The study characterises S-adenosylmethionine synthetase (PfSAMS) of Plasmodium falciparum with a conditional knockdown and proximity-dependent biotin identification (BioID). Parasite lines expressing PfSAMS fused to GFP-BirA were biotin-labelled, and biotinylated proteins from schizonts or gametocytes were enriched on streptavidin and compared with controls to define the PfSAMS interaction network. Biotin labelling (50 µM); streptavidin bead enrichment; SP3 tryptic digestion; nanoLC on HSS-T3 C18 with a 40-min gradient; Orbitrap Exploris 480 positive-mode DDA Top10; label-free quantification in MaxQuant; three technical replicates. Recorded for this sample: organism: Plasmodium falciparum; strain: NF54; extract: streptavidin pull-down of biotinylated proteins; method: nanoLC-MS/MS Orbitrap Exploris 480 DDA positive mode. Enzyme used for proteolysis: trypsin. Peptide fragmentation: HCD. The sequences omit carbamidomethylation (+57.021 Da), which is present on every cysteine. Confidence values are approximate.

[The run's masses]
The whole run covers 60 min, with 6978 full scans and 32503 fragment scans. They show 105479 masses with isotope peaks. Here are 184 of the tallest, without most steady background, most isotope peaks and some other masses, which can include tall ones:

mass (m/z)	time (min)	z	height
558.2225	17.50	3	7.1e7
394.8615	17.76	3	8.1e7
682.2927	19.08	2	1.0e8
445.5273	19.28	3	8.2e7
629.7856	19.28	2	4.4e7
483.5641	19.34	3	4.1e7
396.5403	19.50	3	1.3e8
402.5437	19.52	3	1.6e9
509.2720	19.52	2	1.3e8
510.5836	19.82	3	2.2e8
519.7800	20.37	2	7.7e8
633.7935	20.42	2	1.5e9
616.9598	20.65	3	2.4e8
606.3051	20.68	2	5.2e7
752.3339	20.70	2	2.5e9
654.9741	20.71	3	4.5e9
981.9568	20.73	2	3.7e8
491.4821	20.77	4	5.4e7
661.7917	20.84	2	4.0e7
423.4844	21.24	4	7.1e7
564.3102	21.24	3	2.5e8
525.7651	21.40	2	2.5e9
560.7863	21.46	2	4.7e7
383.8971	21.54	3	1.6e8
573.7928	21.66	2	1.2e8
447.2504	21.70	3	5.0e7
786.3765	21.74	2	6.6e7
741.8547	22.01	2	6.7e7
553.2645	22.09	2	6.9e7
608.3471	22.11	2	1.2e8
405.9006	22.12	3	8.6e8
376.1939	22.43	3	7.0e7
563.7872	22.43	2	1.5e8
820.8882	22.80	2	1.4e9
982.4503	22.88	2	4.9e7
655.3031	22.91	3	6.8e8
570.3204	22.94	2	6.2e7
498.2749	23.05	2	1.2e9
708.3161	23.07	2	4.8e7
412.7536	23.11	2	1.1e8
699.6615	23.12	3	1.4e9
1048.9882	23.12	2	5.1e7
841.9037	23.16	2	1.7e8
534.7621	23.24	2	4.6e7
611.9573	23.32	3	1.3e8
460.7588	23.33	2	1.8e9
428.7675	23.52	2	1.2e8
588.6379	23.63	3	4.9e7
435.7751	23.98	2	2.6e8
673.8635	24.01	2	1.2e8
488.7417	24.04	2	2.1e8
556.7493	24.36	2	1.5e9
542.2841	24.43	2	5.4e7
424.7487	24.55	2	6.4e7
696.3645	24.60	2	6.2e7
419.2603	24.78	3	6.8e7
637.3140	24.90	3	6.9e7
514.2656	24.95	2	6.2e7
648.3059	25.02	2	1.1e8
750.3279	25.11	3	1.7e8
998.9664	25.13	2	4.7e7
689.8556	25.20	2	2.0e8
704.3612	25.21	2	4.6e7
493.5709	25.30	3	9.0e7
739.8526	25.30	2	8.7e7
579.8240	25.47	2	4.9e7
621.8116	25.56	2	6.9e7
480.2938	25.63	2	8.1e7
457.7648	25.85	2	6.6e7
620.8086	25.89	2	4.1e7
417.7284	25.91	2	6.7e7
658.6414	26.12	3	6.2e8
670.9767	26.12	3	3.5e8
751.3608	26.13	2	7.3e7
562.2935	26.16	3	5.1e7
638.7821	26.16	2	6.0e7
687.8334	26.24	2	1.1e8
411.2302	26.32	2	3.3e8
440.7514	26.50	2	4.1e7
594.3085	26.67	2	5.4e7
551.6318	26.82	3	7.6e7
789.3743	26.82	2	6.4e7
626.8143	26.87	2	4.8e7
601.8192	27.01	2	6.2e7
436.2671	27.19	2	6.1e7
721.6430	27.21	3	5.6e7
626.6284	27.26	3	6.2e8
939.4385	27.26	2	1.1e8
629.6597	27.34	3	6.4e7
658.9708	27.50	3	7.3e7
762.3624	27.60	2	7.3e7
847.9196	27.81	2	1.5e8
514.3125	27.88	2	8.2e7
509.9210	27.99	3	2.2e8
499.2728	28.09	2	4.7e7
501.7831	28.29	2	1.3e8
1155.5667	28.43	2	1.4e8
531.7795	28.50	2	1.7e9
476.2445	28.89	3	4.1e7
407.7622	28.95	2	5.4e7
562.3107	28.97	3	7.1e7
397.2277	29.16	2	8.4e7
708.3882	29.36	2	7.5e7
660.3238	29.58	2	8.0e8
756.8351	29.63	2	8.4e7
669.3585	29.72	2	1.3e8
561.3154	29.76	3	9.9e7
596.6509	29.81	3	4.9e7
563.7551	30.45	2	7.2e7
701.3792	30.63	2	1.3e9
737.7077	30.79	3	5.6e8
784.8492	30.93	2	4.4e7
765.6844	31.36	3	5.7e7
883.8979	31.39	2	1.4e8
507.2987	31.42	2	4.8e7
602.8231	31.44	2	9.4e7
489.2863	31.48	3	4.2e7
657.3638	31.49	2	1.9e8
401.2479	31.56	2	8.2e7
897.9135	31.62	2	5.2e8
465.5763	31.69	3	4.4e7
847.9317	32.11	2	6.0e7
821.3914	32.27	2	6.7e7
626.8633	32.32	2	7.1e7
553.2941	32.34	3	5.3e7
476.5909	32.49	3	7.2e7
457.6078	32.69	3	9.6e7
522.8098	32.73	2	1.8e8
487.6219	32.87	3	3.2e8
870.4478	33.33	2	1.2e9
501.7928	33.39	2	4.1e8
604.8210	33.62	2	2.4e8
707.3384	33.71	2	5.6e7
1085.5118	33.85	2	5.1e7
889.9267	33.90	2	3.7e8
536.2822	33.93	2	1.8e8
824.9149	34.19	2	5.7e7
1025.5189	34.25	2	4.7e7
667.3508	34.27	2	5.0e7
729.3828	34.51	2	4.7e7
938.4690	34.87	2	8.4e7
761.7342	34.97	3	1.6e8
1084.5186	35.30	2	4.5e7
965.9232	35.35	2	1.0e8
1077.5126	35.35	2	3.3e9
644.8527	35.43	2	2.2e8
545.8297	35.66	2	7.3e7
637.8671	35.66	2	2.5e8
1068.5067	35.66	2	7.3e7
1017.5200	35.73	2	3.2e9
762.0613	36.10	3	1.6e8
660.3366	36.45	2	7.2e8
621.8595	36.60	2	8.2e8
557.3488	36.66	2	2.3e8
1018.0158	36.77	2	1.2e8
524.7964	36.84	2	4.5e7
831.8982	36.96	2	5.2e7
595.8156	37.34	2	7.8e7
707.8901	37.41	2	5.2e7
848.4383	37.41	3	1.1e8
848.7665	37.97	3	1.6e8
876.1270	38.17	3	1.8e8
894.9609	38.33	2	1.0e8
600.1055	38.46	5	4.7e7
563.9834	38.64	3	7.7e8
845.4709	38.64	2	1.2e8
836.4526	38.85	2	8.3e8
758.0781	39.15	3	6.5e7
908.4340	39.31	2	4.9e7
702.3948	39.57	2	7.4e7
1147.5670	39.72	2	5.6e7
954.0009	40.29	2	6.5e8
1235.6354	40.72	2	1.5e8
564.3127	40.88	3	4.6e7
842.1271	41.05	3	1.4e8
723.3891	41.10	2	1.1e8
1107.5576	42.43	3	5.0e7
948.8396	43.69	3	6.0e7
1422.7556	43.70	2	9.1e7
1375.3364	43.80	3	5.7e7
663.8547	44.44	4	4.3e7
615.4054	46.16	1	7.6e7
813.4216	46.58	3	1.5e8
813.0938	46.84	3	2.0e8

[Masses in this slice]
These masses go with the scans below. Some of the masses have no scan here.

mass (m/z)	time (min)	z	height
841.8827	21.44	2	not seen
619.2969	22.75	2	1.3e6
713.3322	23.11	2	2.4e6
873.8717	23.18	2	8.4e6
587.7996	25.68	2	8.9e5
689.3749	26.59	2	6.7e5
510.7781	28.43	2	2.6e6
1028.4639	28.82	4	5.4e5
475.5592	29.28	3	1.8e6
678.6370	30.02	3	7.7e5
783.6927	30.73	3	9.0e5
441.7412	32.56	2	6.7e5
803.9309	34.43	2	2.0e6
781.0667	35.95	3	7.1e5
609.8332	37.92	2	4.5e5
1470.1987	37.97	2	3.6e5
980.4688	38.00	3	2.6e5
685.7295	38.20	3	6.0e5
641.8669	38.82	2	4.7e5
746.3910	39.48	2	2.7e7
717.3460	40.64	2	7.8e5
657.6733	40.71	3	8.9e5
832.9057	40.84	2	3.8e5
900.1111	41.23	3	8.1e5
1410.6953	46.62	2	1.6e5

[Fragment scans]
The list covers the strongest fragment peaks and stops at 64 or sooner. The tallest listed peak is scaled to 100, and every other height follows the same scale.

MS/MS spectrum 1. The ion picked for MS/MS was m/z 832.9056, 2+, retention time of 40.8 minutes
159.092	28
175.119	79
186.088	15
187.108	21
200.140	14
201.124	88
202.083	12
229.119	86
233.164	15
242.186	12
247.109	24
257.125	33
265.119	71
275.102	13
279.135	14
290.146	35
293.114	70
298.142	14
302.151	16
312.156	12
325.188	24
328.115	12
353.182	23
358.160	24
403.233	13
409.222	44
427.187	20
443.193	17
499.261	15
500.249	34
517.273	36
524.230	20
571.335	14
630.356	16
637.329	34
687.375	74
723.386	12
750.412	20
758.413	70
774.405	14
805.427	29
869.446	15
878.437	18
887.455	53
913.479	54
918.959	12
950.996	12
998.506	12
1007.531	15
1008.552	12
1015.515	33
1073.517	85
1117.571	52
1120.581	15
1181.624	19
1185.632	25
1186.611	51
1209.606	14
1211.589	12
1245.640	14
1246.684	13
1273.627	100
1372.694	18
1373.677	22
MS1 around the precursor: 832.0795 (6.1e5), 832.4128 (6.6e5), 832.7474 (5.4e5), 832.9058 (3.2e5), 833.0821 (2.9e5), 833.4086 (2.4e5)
Fragment matches: 175.119 [y1]; 265.119 [a2]; 275.102 [b2-H2O]; 293.114 [b2]; 409.222 [y3]; 637.329 [y5]; 750.412 [y6]; 913.479 [y7]; 1073.517 [y8]; 1273.627 [y10]; 1372.694 [y11]
Proposed peptide: EYVSLCYILDAYR
Confidence in the match: 0.99

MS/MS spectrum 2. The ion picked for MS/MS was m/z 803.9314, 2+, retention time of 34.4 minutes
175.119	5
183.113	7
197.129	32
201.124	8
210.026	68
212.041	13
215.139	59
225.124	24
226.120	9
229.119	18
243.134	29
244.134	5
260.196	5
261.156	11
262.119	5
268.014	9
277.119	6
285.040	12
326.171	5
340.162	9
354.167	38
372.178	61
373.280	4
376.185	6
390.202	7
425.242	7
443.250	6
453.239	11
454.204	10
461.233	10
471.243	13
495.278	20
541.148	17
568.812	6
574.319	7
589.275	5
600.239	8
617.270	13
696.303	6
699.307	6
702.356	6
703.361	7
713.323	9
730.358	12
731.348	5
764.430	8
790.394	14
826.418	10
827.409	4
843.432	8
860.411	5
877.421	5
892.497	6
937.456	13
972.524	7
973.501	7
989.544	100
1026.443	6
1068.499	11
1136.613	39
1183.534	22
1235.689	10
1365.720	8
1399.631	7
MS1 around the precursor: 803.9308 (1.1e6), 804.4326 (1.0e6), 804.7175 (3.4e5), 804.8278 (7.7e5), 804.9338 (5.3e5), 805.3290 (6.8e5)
Fragment matches: 201.124 [internal EV-CO]; 215.139 [a2]; 225.124 [b2-H2O]; 226.120 [internal PQ]; 229.119 [internal EV]; 243.134 [b2]; 260.196 [y2]; 340.162 [internal PQN]; 354.167 [b3-H2O]; 372.178 [b3]; 373.280 [y3]; 376.185 [internal EVF]; 443.250 [a4]; 453.239 [b4-H2O]; 454.204 [internal PQNN]; 471.243 [b4]; 495.278 [y8++]; 568.812 [y9++]; 617.270 [internal PQNNY]; 730.358 [internal PQNNYL]; 764.430 [y6]; 843.432 [b7]; 892.497 [y7]; 972.524 [y8-NH3]; 989.544 [y8]; 1136.613 [y9]; 1235.689 [y10]
Proposed peptide: EIEVFPQNNYLIK
Confidence in the match: 0.99

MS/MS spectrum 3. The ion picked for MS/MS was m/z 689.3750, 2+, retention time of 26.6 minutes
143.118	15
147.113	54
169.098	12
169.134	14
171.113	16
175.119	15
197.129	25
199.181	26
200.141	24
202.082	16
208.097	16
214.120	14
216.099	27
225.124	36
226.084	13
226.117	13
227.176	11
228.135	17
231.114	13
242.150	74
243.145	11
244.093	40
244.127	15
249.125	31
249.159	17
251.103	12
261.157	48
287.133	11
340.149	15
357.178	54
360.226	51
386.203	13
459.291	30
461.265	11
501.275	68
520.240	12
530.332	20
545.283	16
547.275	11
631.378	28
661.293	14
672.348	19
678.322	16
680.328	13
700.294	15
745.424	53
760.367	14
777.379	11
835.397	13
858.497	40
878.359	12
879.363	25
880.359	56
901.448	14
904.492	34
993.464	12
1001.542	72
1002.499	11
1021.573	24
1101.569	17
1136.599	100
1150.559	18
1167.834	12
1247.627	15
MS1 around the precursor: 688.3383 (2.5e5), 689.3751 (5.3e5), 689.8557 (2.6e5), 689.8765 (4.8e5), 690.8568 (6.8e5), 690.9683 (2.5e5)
Fragment matches: 143.118 [internal AV-CO]; 147.113 [y1]; 171.113 [internal AV]; 200.141 [internal LN-CO]; 214.120 [internal VN]; 216.099 [internal NT]; 225.124 [b2-NH3]; 228.135 [internal LN]; 242.150 [b2]; 243.145 [y2-H2O]; 244.093 [internal QD]; 244.127 [y2-NH3]; 261.157 [y2]; 287.133 [internal NTA]; 340.149 [b3-NH3]; 357.178 [b3]; 360.226 [y3]; 386.203 [internal NTAV]; 459.291 [y4]; 520.240 [b4]; 530.332 [y5]; 631.378 [y6]; 745.424 [y7]; 858.497 [y8]; 901.448 [b8-H2O]; 1021.573 [y9]; 1136.599 [y10]; 1247.627 [y11-NH3]
Proposed peptide: LQDYLNTAVVNK
Confidence in the match: 0.99

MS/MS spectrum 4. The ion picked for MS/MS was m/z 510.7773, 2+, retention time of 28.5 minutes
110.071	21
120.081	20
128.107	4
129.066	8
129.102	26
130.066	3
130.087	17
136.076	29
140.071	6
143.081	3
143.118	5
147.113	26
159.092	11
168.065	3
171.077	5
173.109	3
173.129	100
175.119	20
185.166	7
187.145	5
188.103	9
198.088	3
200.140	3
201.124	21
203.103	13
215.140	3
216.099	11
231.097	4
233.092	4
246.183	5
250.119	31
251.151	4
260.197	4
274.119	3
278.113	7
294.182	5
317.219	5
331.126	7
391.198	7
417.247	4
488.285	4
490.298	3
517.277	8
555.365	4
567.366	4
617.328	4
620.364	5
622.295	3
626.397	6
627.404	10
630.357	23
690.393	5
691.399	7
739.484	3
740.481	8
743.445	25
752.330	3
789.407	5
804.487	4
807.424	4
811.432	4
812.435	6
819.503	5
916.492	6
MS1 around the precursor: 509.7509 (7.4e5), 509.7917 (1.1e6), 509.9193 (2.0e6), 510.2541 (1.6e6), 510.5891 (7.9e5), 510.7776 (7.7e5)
Fragment matches: 136.076 [immonium Y]; 175.119 [y1]; 250.119 [a2]; 278.113 [b2]; 391.198 [b3]; 517.277 [y4]; 630.357 [y5]; 743.445 [y6]
Proposed peptide: NYLLNIDR
Confidence in the match: 0.90

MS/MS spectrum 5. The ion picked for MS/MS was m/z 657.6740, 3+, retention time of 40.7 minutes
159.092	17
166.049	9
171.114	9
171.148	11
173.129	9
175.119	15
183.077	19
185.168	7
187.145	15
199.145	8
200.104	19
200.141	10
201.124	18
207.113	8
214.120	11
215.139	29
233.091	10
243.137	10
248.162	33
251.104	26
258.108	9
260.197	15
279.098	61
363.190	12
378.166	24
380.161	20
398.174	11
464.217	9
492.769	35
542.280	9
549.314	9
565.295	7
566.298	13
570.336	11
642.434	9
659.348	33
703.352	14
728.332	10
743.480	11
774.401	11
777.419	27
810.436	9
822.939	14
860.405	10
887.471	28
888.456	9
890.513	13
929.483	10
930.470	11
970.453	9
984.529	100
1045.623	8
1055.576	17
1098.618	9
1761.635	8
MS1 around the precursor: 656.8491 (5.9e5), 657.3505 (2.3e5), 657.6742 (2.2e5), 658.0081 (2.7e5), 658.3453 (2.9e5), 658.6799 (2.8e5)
Fragment matches: 175.119 [y1]; 251.104 [a2]; 279.098 [b2]; 378.166 [b3]; 380.161 [internal FSY-H2O]; 398.174 [internal FSY]; 492.769 [y8++]; 549.314 [y9++]; 566.298 [y4]; 703.352 [y5]; 774.401 [y6]; 887.471 [y7]; 984.529 [y8]
Proposed peptide: YDVVFSYLPLAHVYER
Confidence in the match: 0.99

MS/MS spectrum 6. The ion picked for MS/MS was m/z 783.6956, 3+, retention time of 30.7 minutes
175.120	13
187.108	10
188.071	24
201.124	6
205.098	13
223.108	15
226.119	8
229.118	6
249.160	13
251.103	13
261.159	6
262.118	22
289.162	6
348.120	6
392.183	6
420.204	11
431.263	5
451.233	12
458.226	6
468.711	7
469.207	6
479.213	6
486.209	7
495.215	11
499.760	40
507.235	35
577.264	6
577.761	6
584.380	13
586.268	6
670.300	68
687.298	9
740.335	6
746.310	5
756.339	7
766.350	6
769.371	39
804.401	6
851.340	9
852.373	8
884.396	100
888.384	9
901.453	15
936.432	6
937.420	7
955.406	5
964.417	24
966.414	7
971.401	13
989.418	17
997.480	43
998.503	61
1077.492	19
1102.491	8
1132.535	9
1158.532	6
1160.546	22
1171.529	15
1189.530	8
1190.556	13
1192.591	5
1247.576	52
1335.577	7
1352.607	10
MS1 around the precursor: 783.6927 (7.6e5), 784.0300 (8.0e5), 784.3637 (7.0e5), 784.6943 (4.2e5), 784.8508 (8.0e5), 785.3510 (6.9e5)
Fragment matches: 175.120 [y1]; 201.124 [internal IS]; 226.119 [b2-H2O]; 229.118 [internal ID]; 289.162 [y2]; 392.183 [internal YID]; 420.204 [y3]; 458.226 [b4]; 479.213 [internal SYID]; 486.209 [b9-H2O++]; 495.215 [b9++]; 507.235 [y4]; 586.268 [b11-H2O++]; 670.300 [y5]; 687.298 [b6]; 769.371 [y6]; 884.396 [y7]; 937.420 [y16-H2O++]; 971.401 [b9-H2O]; 989.418 [b9]; 997.480 [y8]; 1160.546 [y9]; 1171.529 [b11-H2O]; 1189.530 [b11]; 1247.576 [y10]; 1335.577 [b12-NH3]; 1352.607 [b12]
Proposed peptide: DKDVNDSNTISYIDVYSMNR
Confidence in the match: 0.99
Looks chimeric with: YSAYHDNIILCPPCNVGNIK (3+, m/z 783.38): 251.103 [b2]; 431.263 [y4]; 804.401 [y7]; 851.340 [b7]; 901.453 [y8]; 964.417 [b8]

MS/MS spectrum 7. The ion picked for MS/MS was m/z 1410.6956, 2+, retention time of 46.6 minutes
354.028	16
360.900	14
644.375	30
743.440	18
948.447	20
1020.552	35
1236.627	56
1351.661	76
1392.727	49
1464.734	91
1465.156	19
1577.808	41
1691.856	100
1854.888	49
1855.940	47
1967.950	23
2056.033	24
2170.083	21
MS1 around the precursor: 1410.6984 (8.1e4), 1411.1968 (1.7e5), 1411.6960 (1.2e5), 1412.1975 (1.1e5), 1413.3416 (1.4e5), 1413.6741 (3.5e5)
Fragment matches: 644.375 [y5]; 743.440 [y6]; 948.447 [b8-H2O]; 1020.552 [y8]; 1236.627 [y10]; 1351.661 [y11]; 1464.734 [y12]; 1577.808 [y13]; 1691.856 [y14]; 1854.888 [y15]; 2170.083 [y18]
Proposed peptide: ILTYCDSLYNIIDSENYVNEILR
Confidence in the match: 0.90

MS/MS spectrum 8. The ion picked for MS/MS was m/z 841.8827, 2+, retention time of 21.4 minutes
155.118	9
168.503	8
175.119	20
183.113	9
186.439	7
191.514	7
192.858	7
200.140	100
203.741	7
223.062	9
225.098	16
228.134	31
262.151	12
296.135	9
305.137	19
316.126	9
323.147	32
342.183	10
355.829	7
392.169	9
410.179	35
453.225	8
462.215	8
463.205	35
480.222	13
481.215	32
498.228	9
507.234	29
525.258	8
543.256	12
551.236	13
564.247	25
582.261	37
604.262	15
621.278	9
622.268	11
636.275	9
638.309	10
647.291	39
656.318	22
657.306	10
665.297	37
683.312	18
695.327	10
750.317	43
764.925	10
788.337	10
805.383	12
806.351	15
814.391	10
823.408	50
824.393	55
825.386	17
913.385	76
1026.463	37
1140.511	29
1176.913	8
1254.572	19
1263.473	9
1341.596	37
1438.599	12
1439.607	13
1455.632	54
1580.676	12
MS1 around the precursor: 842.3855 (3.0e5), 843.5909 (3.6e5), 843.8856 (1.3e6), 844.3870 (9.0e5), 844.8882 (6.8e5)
Fragment matches: 175.119 [y1]; 200.140 [a2]; 228.134 [b2]; 262.151 [y2]; 316.126 [internal NSN]; 342.183 [b3]; 507.234 [y4]; 543.256 [b5]; 636.275 [y5]; 657.306 [b6]; 750.317 [y6]; 913.385 [y7]; 1026.463 [y8]; 1140.511 [y9]; 1254.572 [y10]; 1341.596 [y11]; 1438.599 [y12-NH3]; 1439.607 [y12-NH3 13C]; 1455.632 [y12]
Proposed peptide: NINSNNLYNENMSR
Confidence in the match: 0.99

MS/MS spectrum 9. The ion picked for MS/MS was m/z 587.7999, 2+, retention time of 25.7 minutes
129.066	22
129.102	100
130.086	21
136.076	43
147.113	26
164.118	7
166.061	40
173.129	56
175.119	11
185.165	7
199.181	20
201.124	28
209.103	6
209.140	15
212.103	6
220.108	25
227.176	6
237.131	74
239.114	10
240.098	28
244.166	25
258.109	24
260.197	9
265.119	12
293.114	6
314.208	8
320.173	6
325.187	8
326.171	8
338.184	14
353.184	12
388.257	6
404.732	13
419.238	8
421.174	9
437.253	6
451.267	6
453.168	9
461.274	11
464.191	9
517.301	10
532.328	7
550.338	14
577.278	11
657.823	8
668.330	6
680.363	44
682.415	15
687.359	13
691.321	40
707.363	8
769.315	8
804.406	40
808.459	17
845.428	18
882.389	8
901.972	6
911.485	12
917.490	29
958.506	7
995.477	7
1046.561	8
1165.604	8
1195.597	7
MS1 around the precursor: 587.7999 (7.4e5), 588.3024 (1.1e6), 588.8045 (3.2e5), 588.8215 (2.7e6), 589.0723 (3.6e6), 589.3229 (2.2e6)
Fragment matches: 175.119 [y1]; 240.098 [b2-H2O]; 258.109 [b2]; 353.184 [b3-H2O]; 464.191 [y3]; 577.278 [y4]; 691.321 [y5]; 804.406 [y6]; 917.490 [y7]
Proposed peptide: EQIINLCER
Confidence in the match: 0.99

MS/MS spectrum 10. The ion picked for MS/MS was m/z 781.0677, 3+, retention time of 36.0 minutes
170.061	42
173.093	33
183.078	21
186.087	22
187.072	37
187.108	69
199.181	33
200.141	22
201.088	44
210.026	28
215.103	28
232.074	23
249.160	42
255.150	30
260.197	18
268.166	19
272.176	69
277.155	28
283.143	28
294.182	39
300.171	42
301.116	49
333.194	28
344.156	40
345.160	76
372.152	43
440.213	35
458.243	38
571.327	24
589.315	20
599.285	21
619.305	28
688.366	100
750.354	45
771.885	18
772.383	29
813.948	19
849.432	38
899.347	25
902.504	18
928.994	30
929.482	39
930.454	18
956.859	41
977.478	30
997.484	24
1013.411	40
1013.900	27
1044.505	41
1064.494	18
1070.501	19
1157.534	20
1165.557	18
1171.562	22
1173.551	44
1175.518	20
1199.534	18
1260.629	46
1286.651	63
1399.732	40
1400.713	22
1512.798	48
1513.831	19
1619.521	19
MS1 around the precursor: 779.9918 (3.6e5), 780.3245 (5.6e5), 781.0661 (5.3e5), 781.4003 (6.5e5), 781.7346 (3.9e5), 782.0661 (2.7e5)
Fragment matches: 187.072 [b2]; 187.108 [y3-NH3++]; 301.116 [b3]; 344.156 [a4]; 345.160 [internal AIC]; 372.152 [b4]; 458.243 [internal ICAI]; 688.366 [y6]; 928.994 [y16++]; 930.454 [y8]; 1044.505 [y9]; 1173.551 [y10]; 1286.651 [y11]; 1399.732 [y12]; 1512.798 [y13]
Proposed peptide: GENAICAILLLENNQPSNDKK
Confidence in the match: 0.99

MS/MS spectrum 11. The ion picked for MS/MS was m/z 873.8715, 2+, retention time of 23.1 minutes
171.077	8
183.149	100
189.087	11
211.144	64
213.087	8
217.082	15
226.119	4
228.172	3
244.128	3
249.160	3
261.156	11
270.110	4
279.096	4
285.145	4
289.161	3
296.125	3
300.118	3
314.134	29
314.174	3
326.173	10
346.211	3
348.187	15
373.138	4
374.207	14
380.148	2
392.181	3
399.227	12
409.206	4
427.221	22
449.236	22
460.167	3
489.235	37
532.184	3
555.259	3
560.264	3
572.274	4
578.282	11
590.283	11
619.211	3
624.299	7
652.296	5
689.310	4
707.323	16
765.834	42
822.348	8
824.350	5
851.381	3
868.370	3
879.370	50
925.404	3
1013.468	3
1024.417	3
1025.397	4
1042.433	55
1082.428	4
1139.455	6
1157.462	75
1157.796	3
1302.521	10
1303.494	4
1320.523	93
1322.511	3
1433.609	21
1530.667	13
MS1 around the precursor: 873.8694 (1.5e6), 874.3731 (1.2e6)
Fragment matches: 183.149 [internal PL-CO]; 189.087 [a2]; 211.144 [internal PL]; 213.087 [internal DP]; 217.082 [b2]; 244.128 [y2-NH3]; 261.156 [y2]; 279.096 [internal YD]; 296.125 [b3-H2O]; 314.134 [b3]; 326.173 [internal DPL]; 348.187 [y3]; 374.207 [internal PLY]; 392.181 [internal LYD]; 399.227 [a4]; 409.206 [b4-H2O]; 427.221 [b4]; 449.236 [y4]; 489.235 [internal DPLY]; 560.264 [y5-H2O]; 572.274 [b5-H2O]; 578.282 [y5]; 590.283 [b5]; 652.296 [internal PLYDY]; 689.310 [y6-H2O]; 707.323 [y6]; 765.834 [y13++]; 822.348 [y7]; 868.370 [b7]; 879.370 [y8]; 1024.417 [y9-H2O]; 1042.433 [y9]; 1139.455 [y10-H2O]; 1157.462 [y10]; 1302.521 [y11-H2O]; 1303.494 [y11-NH3]; 1320.523 [y11]; 1433.609 [y12]; 1530.667 [y13]
Proposed peptide: TDPLYDYGDEETSNK
Confidence in the match: 0.99

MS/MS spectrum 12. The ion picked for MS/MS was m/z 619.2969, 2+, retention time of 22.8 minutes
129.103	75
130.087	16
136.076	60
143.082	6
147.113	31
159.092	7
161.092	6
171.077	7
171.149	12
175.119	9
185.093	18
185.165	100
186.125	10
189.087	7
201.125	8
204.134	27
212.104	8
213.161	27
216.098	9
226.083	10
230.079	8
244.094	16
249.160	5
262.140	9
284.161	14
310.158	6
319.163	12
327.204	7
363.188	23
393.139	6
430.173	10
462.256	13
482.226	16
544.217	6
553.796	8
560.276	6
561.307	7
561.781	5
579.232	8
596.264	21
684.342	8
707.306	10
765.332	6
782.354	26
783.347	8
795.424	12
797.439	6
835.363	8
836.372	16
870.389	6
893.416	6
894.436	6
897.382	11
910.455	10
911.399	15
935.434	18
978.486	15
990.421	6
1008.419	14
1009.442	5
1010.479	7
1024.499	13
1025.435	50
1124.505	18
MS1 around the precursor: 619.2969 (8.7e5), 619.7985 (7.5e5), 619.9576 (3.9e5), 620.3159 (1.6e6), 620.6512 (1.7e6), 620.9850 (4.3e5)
Fragment matches: 129.103 [y1-H2O]; 130.087 [y1-NH3]; 136.076 [immonium Y]; 147.113 [y1]; 159.092 [immonium W]; 185.165 [a2]; 186.125 [y2-H2O]; 204.134 [y2]; 213.161 [b2]; 216.098 [internal NE-CO]; 226.083 [internal NE-H2O]; 244.094 [internal NE]; 319.163 [y3]; 327.204 [b3]; 393.139 [internal NYD]; 430.173 [internal NEW]; 482.226 [y4]; 544.217 [internal NEWN]; 596.264 [y5]; 782.354 [y6]; 911.399 [y7]; 1008.419 [y8-NH3]; 1025.435 [y8]; 1124.505 [y9]
Proposed peptide: IVNEWNYDGK
Confidence in the match: 0.99

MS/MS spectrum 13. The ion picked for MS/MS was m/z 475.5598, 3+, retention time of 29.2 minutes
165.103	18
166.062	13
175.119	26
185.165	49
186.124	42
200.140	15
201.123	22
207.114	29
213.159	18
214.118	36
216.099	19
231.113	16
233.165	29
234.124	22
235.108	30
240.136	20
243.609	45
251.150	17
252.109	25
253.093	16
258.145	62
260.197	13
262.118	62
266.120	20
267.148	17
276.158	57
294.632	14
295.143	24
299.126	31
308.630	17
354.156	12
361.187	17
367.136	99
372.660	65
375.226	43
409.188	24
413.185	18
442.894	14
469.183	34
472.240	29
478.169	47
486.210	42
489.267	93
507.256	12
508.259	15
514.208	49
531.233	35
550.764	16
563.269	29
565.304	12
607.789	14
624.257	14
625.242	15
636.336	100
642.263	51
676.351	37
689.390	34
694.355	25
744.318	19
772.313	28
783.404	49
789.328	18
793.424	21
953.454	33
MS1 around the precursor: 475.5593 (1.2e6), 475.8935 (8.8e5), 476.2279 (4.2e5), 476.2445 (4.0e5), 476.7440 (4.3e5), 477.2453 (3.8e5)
Fragment matches: 252.109 [b3]; 258.145 [y2-H2O]; 276.158 [y2]; 361.187 [internal FNV]; 367.136 [b4]; 375.226 [y3]; 409.188 [internal FFN]; 472.240 [y4-NH3]; 486.210 [a5]; 489.267 [y4]; 508.259 [internal FFNV]; 514.208 [b5]; 624.257 [b6-H2O]; 625.242 [b6-NH3]; 636.336 [y5]; 642.263 [b6]; 772.313 [b7-NH3]; 783.404 [y6]; 789.328 [b7]
Proposed peptide: GGHDFQFFNVEK
Confidence in the match: 0.99

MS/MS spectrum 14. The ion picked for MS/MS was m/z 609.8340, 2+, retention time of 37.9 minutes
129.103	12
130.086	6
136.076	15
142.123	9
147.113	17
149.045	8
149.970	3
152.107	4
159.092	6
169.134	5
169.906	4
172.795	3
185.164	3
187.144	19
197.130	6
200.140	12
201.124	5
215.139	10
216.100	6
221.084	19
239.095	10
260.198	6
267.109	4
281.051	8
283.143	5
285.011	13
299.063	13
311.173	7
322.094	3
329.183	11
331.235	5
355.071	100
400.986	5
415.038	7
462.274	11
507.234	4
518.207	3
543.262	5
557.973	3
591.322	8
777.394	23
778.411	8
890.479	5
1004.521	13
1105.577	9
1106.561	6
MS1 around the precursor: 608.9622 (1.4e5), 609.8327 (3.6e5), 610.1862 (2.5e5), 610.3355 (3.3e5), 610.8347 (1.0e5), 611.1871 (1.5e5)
Fragment matches: 129.103 [y1-H2O]; 130.086 [y1-NH3]; 147.113 [y1]; 159.092 [immonium W]; 187.144 [a2]; 197.130 [b2-H2O]; 215.139 [b2]; 260.198 [y2]; 311.173 [b3-H2O]; 329.183 [b3]; 331.235 [y3]; 462.274 [y4]; 518.207 [internal WEMA]; 591.322 [y5]; 777.394 [y6]; 890.479 [y7]; 1004.521 [y8]; 1105.577 [y9]
Proposed peptide: LTNLWEMALK
Confidence in the match: 0.99

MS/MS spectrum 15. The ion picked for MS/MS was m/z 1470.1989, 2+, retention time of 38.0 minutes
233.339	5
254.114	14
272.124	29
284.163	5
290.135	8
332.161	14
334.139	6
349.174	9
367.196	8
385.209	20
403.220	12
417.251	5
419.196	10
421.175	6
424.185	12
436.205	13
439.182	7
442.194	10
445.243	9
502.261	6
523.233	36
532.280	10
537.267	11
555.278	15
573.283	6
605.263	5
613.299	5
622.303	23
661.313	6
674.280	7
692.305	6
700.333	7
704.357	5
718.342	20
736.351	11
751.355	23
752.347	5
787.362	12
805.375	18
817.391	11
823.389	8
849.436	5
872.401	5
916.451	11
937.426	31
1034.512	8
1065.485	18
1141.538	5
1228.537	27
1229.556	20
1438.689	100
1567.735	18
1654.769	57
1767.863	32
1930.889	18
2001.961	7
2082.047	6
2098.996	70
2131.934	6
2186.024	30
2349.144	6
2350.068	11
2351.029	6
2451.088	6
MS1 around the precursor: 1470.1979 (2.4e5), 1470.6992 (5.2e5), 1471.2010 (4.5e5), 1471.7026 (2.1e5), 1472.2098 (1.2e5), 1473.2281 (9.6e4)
Fragment matches: 272.124 [b3-H2O]; 290.135 [b3]; 332.161 [internal PAY]; 349.174 [y3]; 385.209 [b4-H2O]; 403.220 [b4]; 419.196 [internal YSPA]; 436.205 [y4]; 439.182 [internal STYS]; 445.243 [internal PAYI]; 523.233 [y5]; 532.280 [internal PAYIS]; 573.283 [b6-H2O]; 622.303 [y6]; 736.351 [b7-H2O]; 751.355 [y7]; 817.391 [internal PIYQWE]; 823.389 [b8-H2O]; 937.426 [y8]; 1065.485 [y9]; 1228.537 [y10]; 1438.689 [y12]; 1567.735 [y13]; 1654.769 [y14]; 1767.863 [y15]; 1930.889 [y16]; 2001.961 [y17]; 2098.996 [y18]; 2186.024 [y19]
Proposed peptide: STTISTYSPAYISEPIYQWEVSSSDK
Confidence in the match: 0.99

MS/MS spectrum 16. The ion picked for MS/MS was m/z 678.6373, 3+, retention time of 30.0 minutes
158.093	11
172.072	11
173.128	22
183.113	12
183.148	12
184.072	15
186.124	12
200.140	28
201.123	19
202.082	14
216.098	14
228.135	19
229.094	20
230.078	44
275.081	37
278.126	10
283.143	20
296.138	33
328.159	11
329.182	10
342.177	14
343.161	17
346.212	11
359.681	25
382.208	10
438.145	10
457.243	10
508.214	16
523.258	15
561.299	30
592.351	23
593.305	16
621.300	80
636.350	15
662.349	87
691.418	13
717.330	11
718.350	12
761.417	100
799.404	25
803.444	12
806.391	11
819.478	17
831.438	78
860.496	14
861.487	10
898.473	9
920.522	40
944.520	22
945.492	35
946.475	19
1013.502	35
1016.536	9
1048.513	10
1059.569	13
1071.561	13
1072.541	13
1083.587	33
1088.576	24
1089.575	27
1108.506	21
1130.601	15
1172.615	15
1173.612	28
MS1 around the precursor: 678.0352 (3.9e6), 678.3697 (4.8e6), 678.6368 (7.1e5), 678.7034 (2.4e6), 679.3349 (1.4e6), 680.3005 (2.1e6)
Fragment matches: 158.093 [y1-NH3]; 173.128 [a2]; 183.113 [b2-H2O]; 201.123 [b2]; 717.330 [y5]; 1108.506 [y8]
Proposed peptide: VTNAFDDYYIDEEHFR
Confidence in the match: 0.60
Looks chimeric with: SAHPDIPIIGGNVVTSQQAK (3+, m/z 678.03): 296.138 [b3]; 508.214 [b5]; 561.299 [y5]; 621.300 [b6]; 662.349 [y6]; 718.350 [b7]; 761.417 [y7]; 831.438 [b8]; 944.520 [b9]; 1088.576 [y11]

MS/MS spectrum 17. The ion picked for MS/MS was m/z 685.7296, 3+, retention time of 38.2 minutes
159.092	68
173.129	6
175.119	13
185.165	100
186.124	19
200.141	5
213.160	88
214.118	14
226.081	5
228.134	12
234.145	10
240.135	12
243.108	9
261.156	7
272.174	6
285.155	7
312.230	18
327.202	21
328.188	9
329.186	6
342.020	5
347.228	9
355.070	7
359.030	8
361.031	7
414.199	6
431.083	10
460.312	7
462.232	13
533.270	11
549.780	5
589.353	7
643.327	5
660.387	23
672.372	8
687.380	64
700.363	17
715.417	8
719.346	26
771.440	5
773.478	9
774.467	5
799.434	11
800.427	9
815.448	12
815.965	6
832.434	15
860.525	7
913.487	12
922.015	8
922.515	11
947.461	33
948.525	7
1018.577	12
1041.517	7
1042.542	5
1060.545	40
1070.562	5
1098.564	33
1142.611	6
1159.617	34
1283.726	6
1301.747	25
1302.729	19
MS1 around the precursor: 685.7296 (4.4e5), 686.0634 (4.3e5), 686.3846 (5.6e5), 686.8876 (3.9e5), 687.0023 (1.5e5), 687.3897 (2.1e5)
Fragment matches: 185.165 [a2]; 213.160 [b2]; 234.145 [y2]; 285.155 [internal NVA]; 327.202 [b3]; 347.228 [y3]; 414.199 [internal NVAE]; 460.312 [y4]; 589.353 [y5]; 660.387 [y6]; 715.417 [y14++]; 773.478 [y7]; 815.448 [y16++]; 913.487 [y18-NH3++]; 922.015 [y18++]; 922.515 [y18++ 13C]; 1018.577 [y10]; 1283.726 [y13-H2O]; 1301.747 [y13]
Proposed peptide: VLNVAEKPSVASSIAEILSK
Confidence in the match: 0.99
Looks chimeric with: VLVLDIWANSNK (2+, m/z 686.39): 261.156 [y2]; 312.230 [b3]; 462.232 [y4]; 533.270 [y5]; 719.346 [y6]; 832.434 [y7]; 947.461 [y8]; 1060.545 [y9]; 1159.617 [y10]

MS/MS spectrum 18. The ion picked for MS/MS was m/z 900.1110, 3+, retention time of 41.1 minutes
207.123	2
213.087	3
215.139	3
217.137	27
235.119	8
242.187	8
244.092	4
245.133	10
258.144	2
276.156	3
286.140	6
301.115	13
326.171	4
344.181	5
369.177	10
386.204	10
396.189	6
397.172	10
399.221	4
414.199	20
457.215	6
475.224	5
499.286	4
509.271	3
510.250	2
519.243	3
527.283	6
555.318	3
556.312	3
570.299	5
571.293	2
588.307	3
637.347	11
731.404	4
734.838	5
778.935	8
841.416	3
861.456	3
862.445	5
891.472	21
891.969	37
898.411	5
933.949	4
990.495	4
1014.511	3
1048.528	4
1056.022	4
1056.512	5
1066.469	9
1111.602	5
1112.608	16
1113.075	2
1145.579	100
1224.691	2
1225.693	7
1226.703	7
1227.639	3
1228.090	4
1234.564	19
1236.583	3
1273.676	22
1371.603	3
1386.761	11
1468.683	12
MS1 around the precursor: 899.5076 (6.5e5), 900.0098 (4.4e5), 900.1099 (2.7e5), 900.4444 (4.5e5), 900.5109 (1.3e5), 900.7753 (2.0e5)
Fragment matches: 217.137 [a2]; 245.133 [b2]; 258.144 [y2-H2O]; 276.156 [y2]; 286.140 [internal ADV]; 326.171 [internal IET-H2O]; 344.181 [internal IET]; 457.215 [b4-H2O]; 475.224 [b4]; 519.243 [y4]; 570.299 [b5-H2O]; 588.307 [b5]; 734.838 [y13++]; 891.969 [b17-H2O++]; 933.949 [y17++]; 990.495 [y18++]; 1056.022 [y19++]; 1066.469 [y9]; 1234.564 [y11]; 1468.683 [y13]
Proposed peptide: MIETLMLADVLPHPAPAYTDNEEK
Confidence in the match: 0.99

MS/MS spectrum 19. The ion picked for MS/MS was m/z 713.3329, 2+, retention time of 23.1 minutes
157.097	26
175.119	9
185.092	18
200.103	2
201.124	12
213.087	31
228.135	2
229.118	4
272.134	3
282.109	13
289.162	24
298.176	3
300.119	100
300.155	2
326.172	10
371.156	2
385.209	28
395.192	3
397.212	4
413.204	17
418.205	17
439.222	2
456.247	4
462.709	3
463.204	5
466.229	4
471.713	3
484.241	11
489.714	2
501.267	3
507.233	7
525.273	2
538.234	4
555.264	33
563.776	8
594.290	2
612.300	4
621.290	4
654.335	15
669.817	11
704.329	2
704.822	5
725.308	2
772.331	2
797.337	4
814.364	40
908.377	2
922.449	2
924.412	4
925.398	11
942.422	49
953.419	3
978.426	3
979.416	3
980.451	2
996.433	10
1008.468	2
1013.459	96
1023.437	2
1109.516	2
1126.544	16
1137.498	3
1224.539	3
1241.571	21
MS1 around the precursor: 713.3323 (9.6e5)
Fragment matches: 157.097 [a2]; 175.119 [y1]; 185.092 [b2]; 200.103 [internal AQ]; 201.124 [internal DI-CO]; 213.087 [internal PD]; 229.118 [internal DI]; 272.134 [y2-NH3]; 282.109 [b3-H2O]; 289.162 [y2]; 300.119 [b3]; 300.155 [internal DIA]; 326.172 [internal PDI]; 385.209 [a4]; 395.192 [b4-H2O]; 413.204 [b4]; 418.205 [y3]; 456.247 [a5]; 462.709 [y7-H2O++]; 463.204 [y7-NH3++]; 466.229 [b5-H2O]; 471.713 [y7++]; 484.241 [b5]; 507.233 [y8++]; 538.234 [y4-NH3]; 555.264 [y4]; 563.776 [y9++]; 594.290 [b6-H2O]; 612.300 [b6]; 621.290 [y10++]; 654.335 [y5]; 669.817 [y11++]; 704.329 [precursor-H2O++]; 704.822 [precursor-NH3++]; 772.331 [b7]; 797.337 [y6-NH3]; 814.364 [y6]; 924.412 [y7-H2O]; 925.398 [y7-NH3]; 942.422 [y7]; 996.433 [y8-NH3]; 1013.459 [y8]; 1109.516 [y9-NH3]; 1126.544 [y9]; 1137.498 [b10]; 1224.539 [y10-NH3]; 1241.571 [y10]
Proposed peptide: SPDIAQCVHENR
Confidence in the match: 0.99

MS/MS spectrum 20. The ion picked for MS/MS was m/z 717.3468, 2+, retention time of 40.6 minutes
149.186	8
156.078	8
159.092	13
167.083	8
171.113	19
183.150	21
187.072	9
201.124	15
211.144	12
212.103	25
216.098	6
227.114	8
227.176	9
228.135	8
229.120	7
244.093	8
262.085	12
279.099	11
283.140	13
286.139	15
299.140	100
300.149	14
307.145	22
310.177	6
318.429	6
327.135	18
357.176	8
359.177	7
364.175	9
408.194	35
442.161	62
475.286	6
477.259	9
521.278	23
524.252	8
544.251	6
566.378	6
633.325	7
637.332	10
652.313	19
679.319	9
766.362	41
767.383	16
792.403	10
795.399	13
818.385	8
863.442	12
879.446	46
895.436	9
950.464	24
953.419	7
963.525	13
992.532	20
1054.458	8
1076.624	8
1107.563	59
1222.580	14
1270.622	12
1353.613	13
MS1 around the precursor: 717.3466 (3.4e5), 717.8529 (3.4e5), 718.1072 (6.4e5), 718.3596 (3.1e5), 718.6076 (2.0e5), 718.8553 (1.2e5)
Fragment matches: 201.124 [internal DI-CO]; 227.176 [internal IL]; 228.135 [internal LN]; 229.120 [internal DI]; 262.085 [internal TC]; 279.099 [internal YD]; 299.140 [a2]; 307.145 [y2]; 327.135 [b2]; 359.177 [internal LNM]; 408.194 [y3]; 442.161 [b3]; 521.278 [y4]; 652.313 [y5]; 766.362 [y6]; 879.446 [y7]; 992.532 [y8]; 1107.563 [y9]; 1270.622 [y10]
Proposed peptide: YYDILNMLTCK
Confidence in the match: 0.99

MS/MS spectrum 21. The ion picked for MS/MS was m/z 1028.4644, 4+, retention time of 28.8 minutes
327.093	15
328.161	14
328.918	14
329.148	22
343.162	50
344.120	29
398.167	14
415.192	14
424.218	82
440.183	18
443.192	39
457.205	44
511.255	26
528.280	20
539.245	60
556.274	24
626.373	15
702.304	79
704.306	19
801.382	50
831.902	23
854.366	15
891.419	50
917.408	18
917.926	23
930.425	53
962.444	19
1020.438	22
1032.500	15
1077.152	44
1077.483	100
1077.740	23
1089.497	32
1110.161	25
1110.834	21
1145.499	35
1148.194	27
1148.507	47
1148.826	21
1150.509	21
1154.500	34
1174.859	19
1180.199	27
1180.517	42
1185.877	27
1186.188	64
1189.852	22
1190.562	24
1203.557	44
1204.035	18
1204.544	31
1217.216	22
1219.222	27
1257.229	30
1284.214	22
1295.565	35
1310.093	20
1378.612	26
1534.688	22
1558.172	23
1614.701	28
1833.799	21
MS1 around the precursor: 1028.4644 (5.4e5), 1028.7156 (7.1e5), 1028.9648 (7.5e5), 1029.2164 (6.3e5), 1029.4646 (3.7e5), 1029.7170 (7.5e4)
Fragment matches: 328.161 [internal NVN]; 329.148 [internal DNV]; 343.162 [b3]; 344.120 [internal NDN]; 424.218 [y3]; 440.183 [b4-NH3]; 457.205 [b4]; 528.280 [a5]; 539.245 [y4]; 556.274 [b5]; 702.304 [y5]; 801.382 [y6]; 917.408 [y15++]; 930.425 [y7]; 1077.483 [y8]; 1089.497 [y18++]; 1145.499 [y19-NH3++]; 1185.877 [y30+++]; 1190.562 [y9]; 1203.557 [y20++]; 1284.214 [b33+++]; 1310.093 [y22++]; 1614.701 [y27++]; 1833.799 [y15]
Proposed peptide: INDNVNNVNDDHQNVVENTEGDKDNNLFEVYDYNK
Confidence in the match: 0.90

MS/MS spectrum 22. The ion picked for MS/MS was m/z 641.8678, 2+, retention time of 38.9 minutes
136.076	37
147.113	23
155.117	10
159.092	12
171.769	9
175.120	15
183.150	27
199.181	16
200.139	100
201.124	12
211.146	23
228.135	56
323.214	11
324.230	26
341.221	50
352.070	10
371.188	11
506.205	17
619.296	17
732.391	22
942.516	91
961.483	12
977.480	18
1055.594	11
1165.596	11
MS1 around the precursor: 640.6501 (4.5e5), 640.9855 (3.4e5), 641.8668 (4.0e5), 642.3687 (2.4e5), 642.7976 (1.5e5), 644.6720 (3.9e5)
Fragment matches: 147.113 [y1]; 183.150 [internal LP-CO]; 200.139 [a2]; 211.146 [internal LP]; 228.135 [b2]; 323.214 [b3-H2O]; 324.230 [internal LLP]; 341.221 [b3]; 506.205 [y4]; 619.296 [y5]; 732.391 [y6]; 942.516 [y8]; 1055.594 [y9]
Proposed peptide: NLLPLLIDDEK
Confidence in the match: 0.99

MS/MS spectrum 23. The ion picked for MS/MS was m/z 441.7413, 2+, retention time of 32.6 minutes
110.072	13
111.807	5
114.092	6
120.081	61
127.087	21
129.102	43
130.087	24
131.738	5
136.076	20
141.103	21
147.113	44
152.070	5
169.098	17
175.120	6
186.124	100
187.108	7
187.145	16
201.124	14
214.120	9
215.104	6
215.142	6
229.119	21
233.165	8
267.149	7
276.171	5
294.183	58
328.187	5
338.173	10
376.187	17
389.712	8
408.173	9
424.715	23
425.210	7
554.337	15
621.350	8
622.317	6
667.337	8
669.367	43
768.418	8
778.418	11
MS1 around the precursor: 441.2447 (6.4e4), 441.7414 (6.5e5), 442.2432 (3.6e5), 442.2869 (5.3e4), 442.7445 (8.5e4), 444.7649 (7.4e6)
Fragment matches: 120.081 [immonium F]; 129.102 [y1-H2O]; 130.087 [y1-NH3]; 147.113 [y1]; 186.124 [a2]; 187.108 [internal VD-CO]; 201.124 [internal DL-CO]; 214.120 [b2]; 215.104 [internal VD]; 229.119 [internal DL]; 276.171 [y2-H2O]; 294.183 [y2]; 328.187 [internal VDL]; 376.187 [internal DLF]; 425.210 [b4-NH3]; 554.337 [y4]; 669.367 [y5]
Proposed peptide: NVDLFFK
Confidence in the match: 0.99

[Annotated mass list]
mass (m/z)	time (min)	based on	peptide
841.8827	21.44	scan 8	NINSNNLYNENMSR
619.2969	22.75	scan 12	IVNEWNYDGK
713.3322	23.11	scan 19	SPDIAQCVHENR
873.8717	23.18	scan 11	TDPLYDYGDEETSNK
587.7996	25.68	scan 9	EQIINLCER
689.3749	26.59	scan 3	LQDYLNTAVVNK
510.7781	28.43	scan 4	NYLLNIDR
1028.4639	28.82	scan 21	INDNVNNVNDDHQNVVENTEGDKDNNLFEVYDYNK
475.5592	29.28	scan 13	GGHDFQFFNVEK
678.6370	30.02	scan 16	VTNAFDDYYIDEEHFR (uncertain)
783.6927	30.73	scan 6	DKDVNDSNTISYIDVYSMNR
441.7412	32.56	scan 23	NVDLFFK
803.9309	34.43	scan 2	EIEVFPQNNYLIK
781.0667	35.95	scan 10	GENAICAILLLENNQPSNDKK
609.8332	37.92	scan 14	LTNLWEMALK
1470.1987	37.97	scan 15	STTISTYSPAYISEPIYQWEVSSSDK
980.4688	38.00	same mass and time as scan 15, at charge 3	STTISTYSPAYISEPIYQWEVSSSDK
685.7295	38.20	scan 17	VLNVAEKPSVASSIAEILSK
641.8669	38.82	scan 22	NLLPLLIDDEK
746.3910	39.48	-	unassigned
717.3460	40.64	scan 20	YYDILNMLTCK
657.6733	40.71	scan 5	YDVVFSYLPLAHVYER
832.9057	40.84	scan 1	EYVSLCYILDAYR
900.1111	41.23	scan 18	MIETLMLADVLPHPAPAYTDNEEK
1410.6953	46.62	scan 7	ILTYCDSLYNIIDSENYVNEILR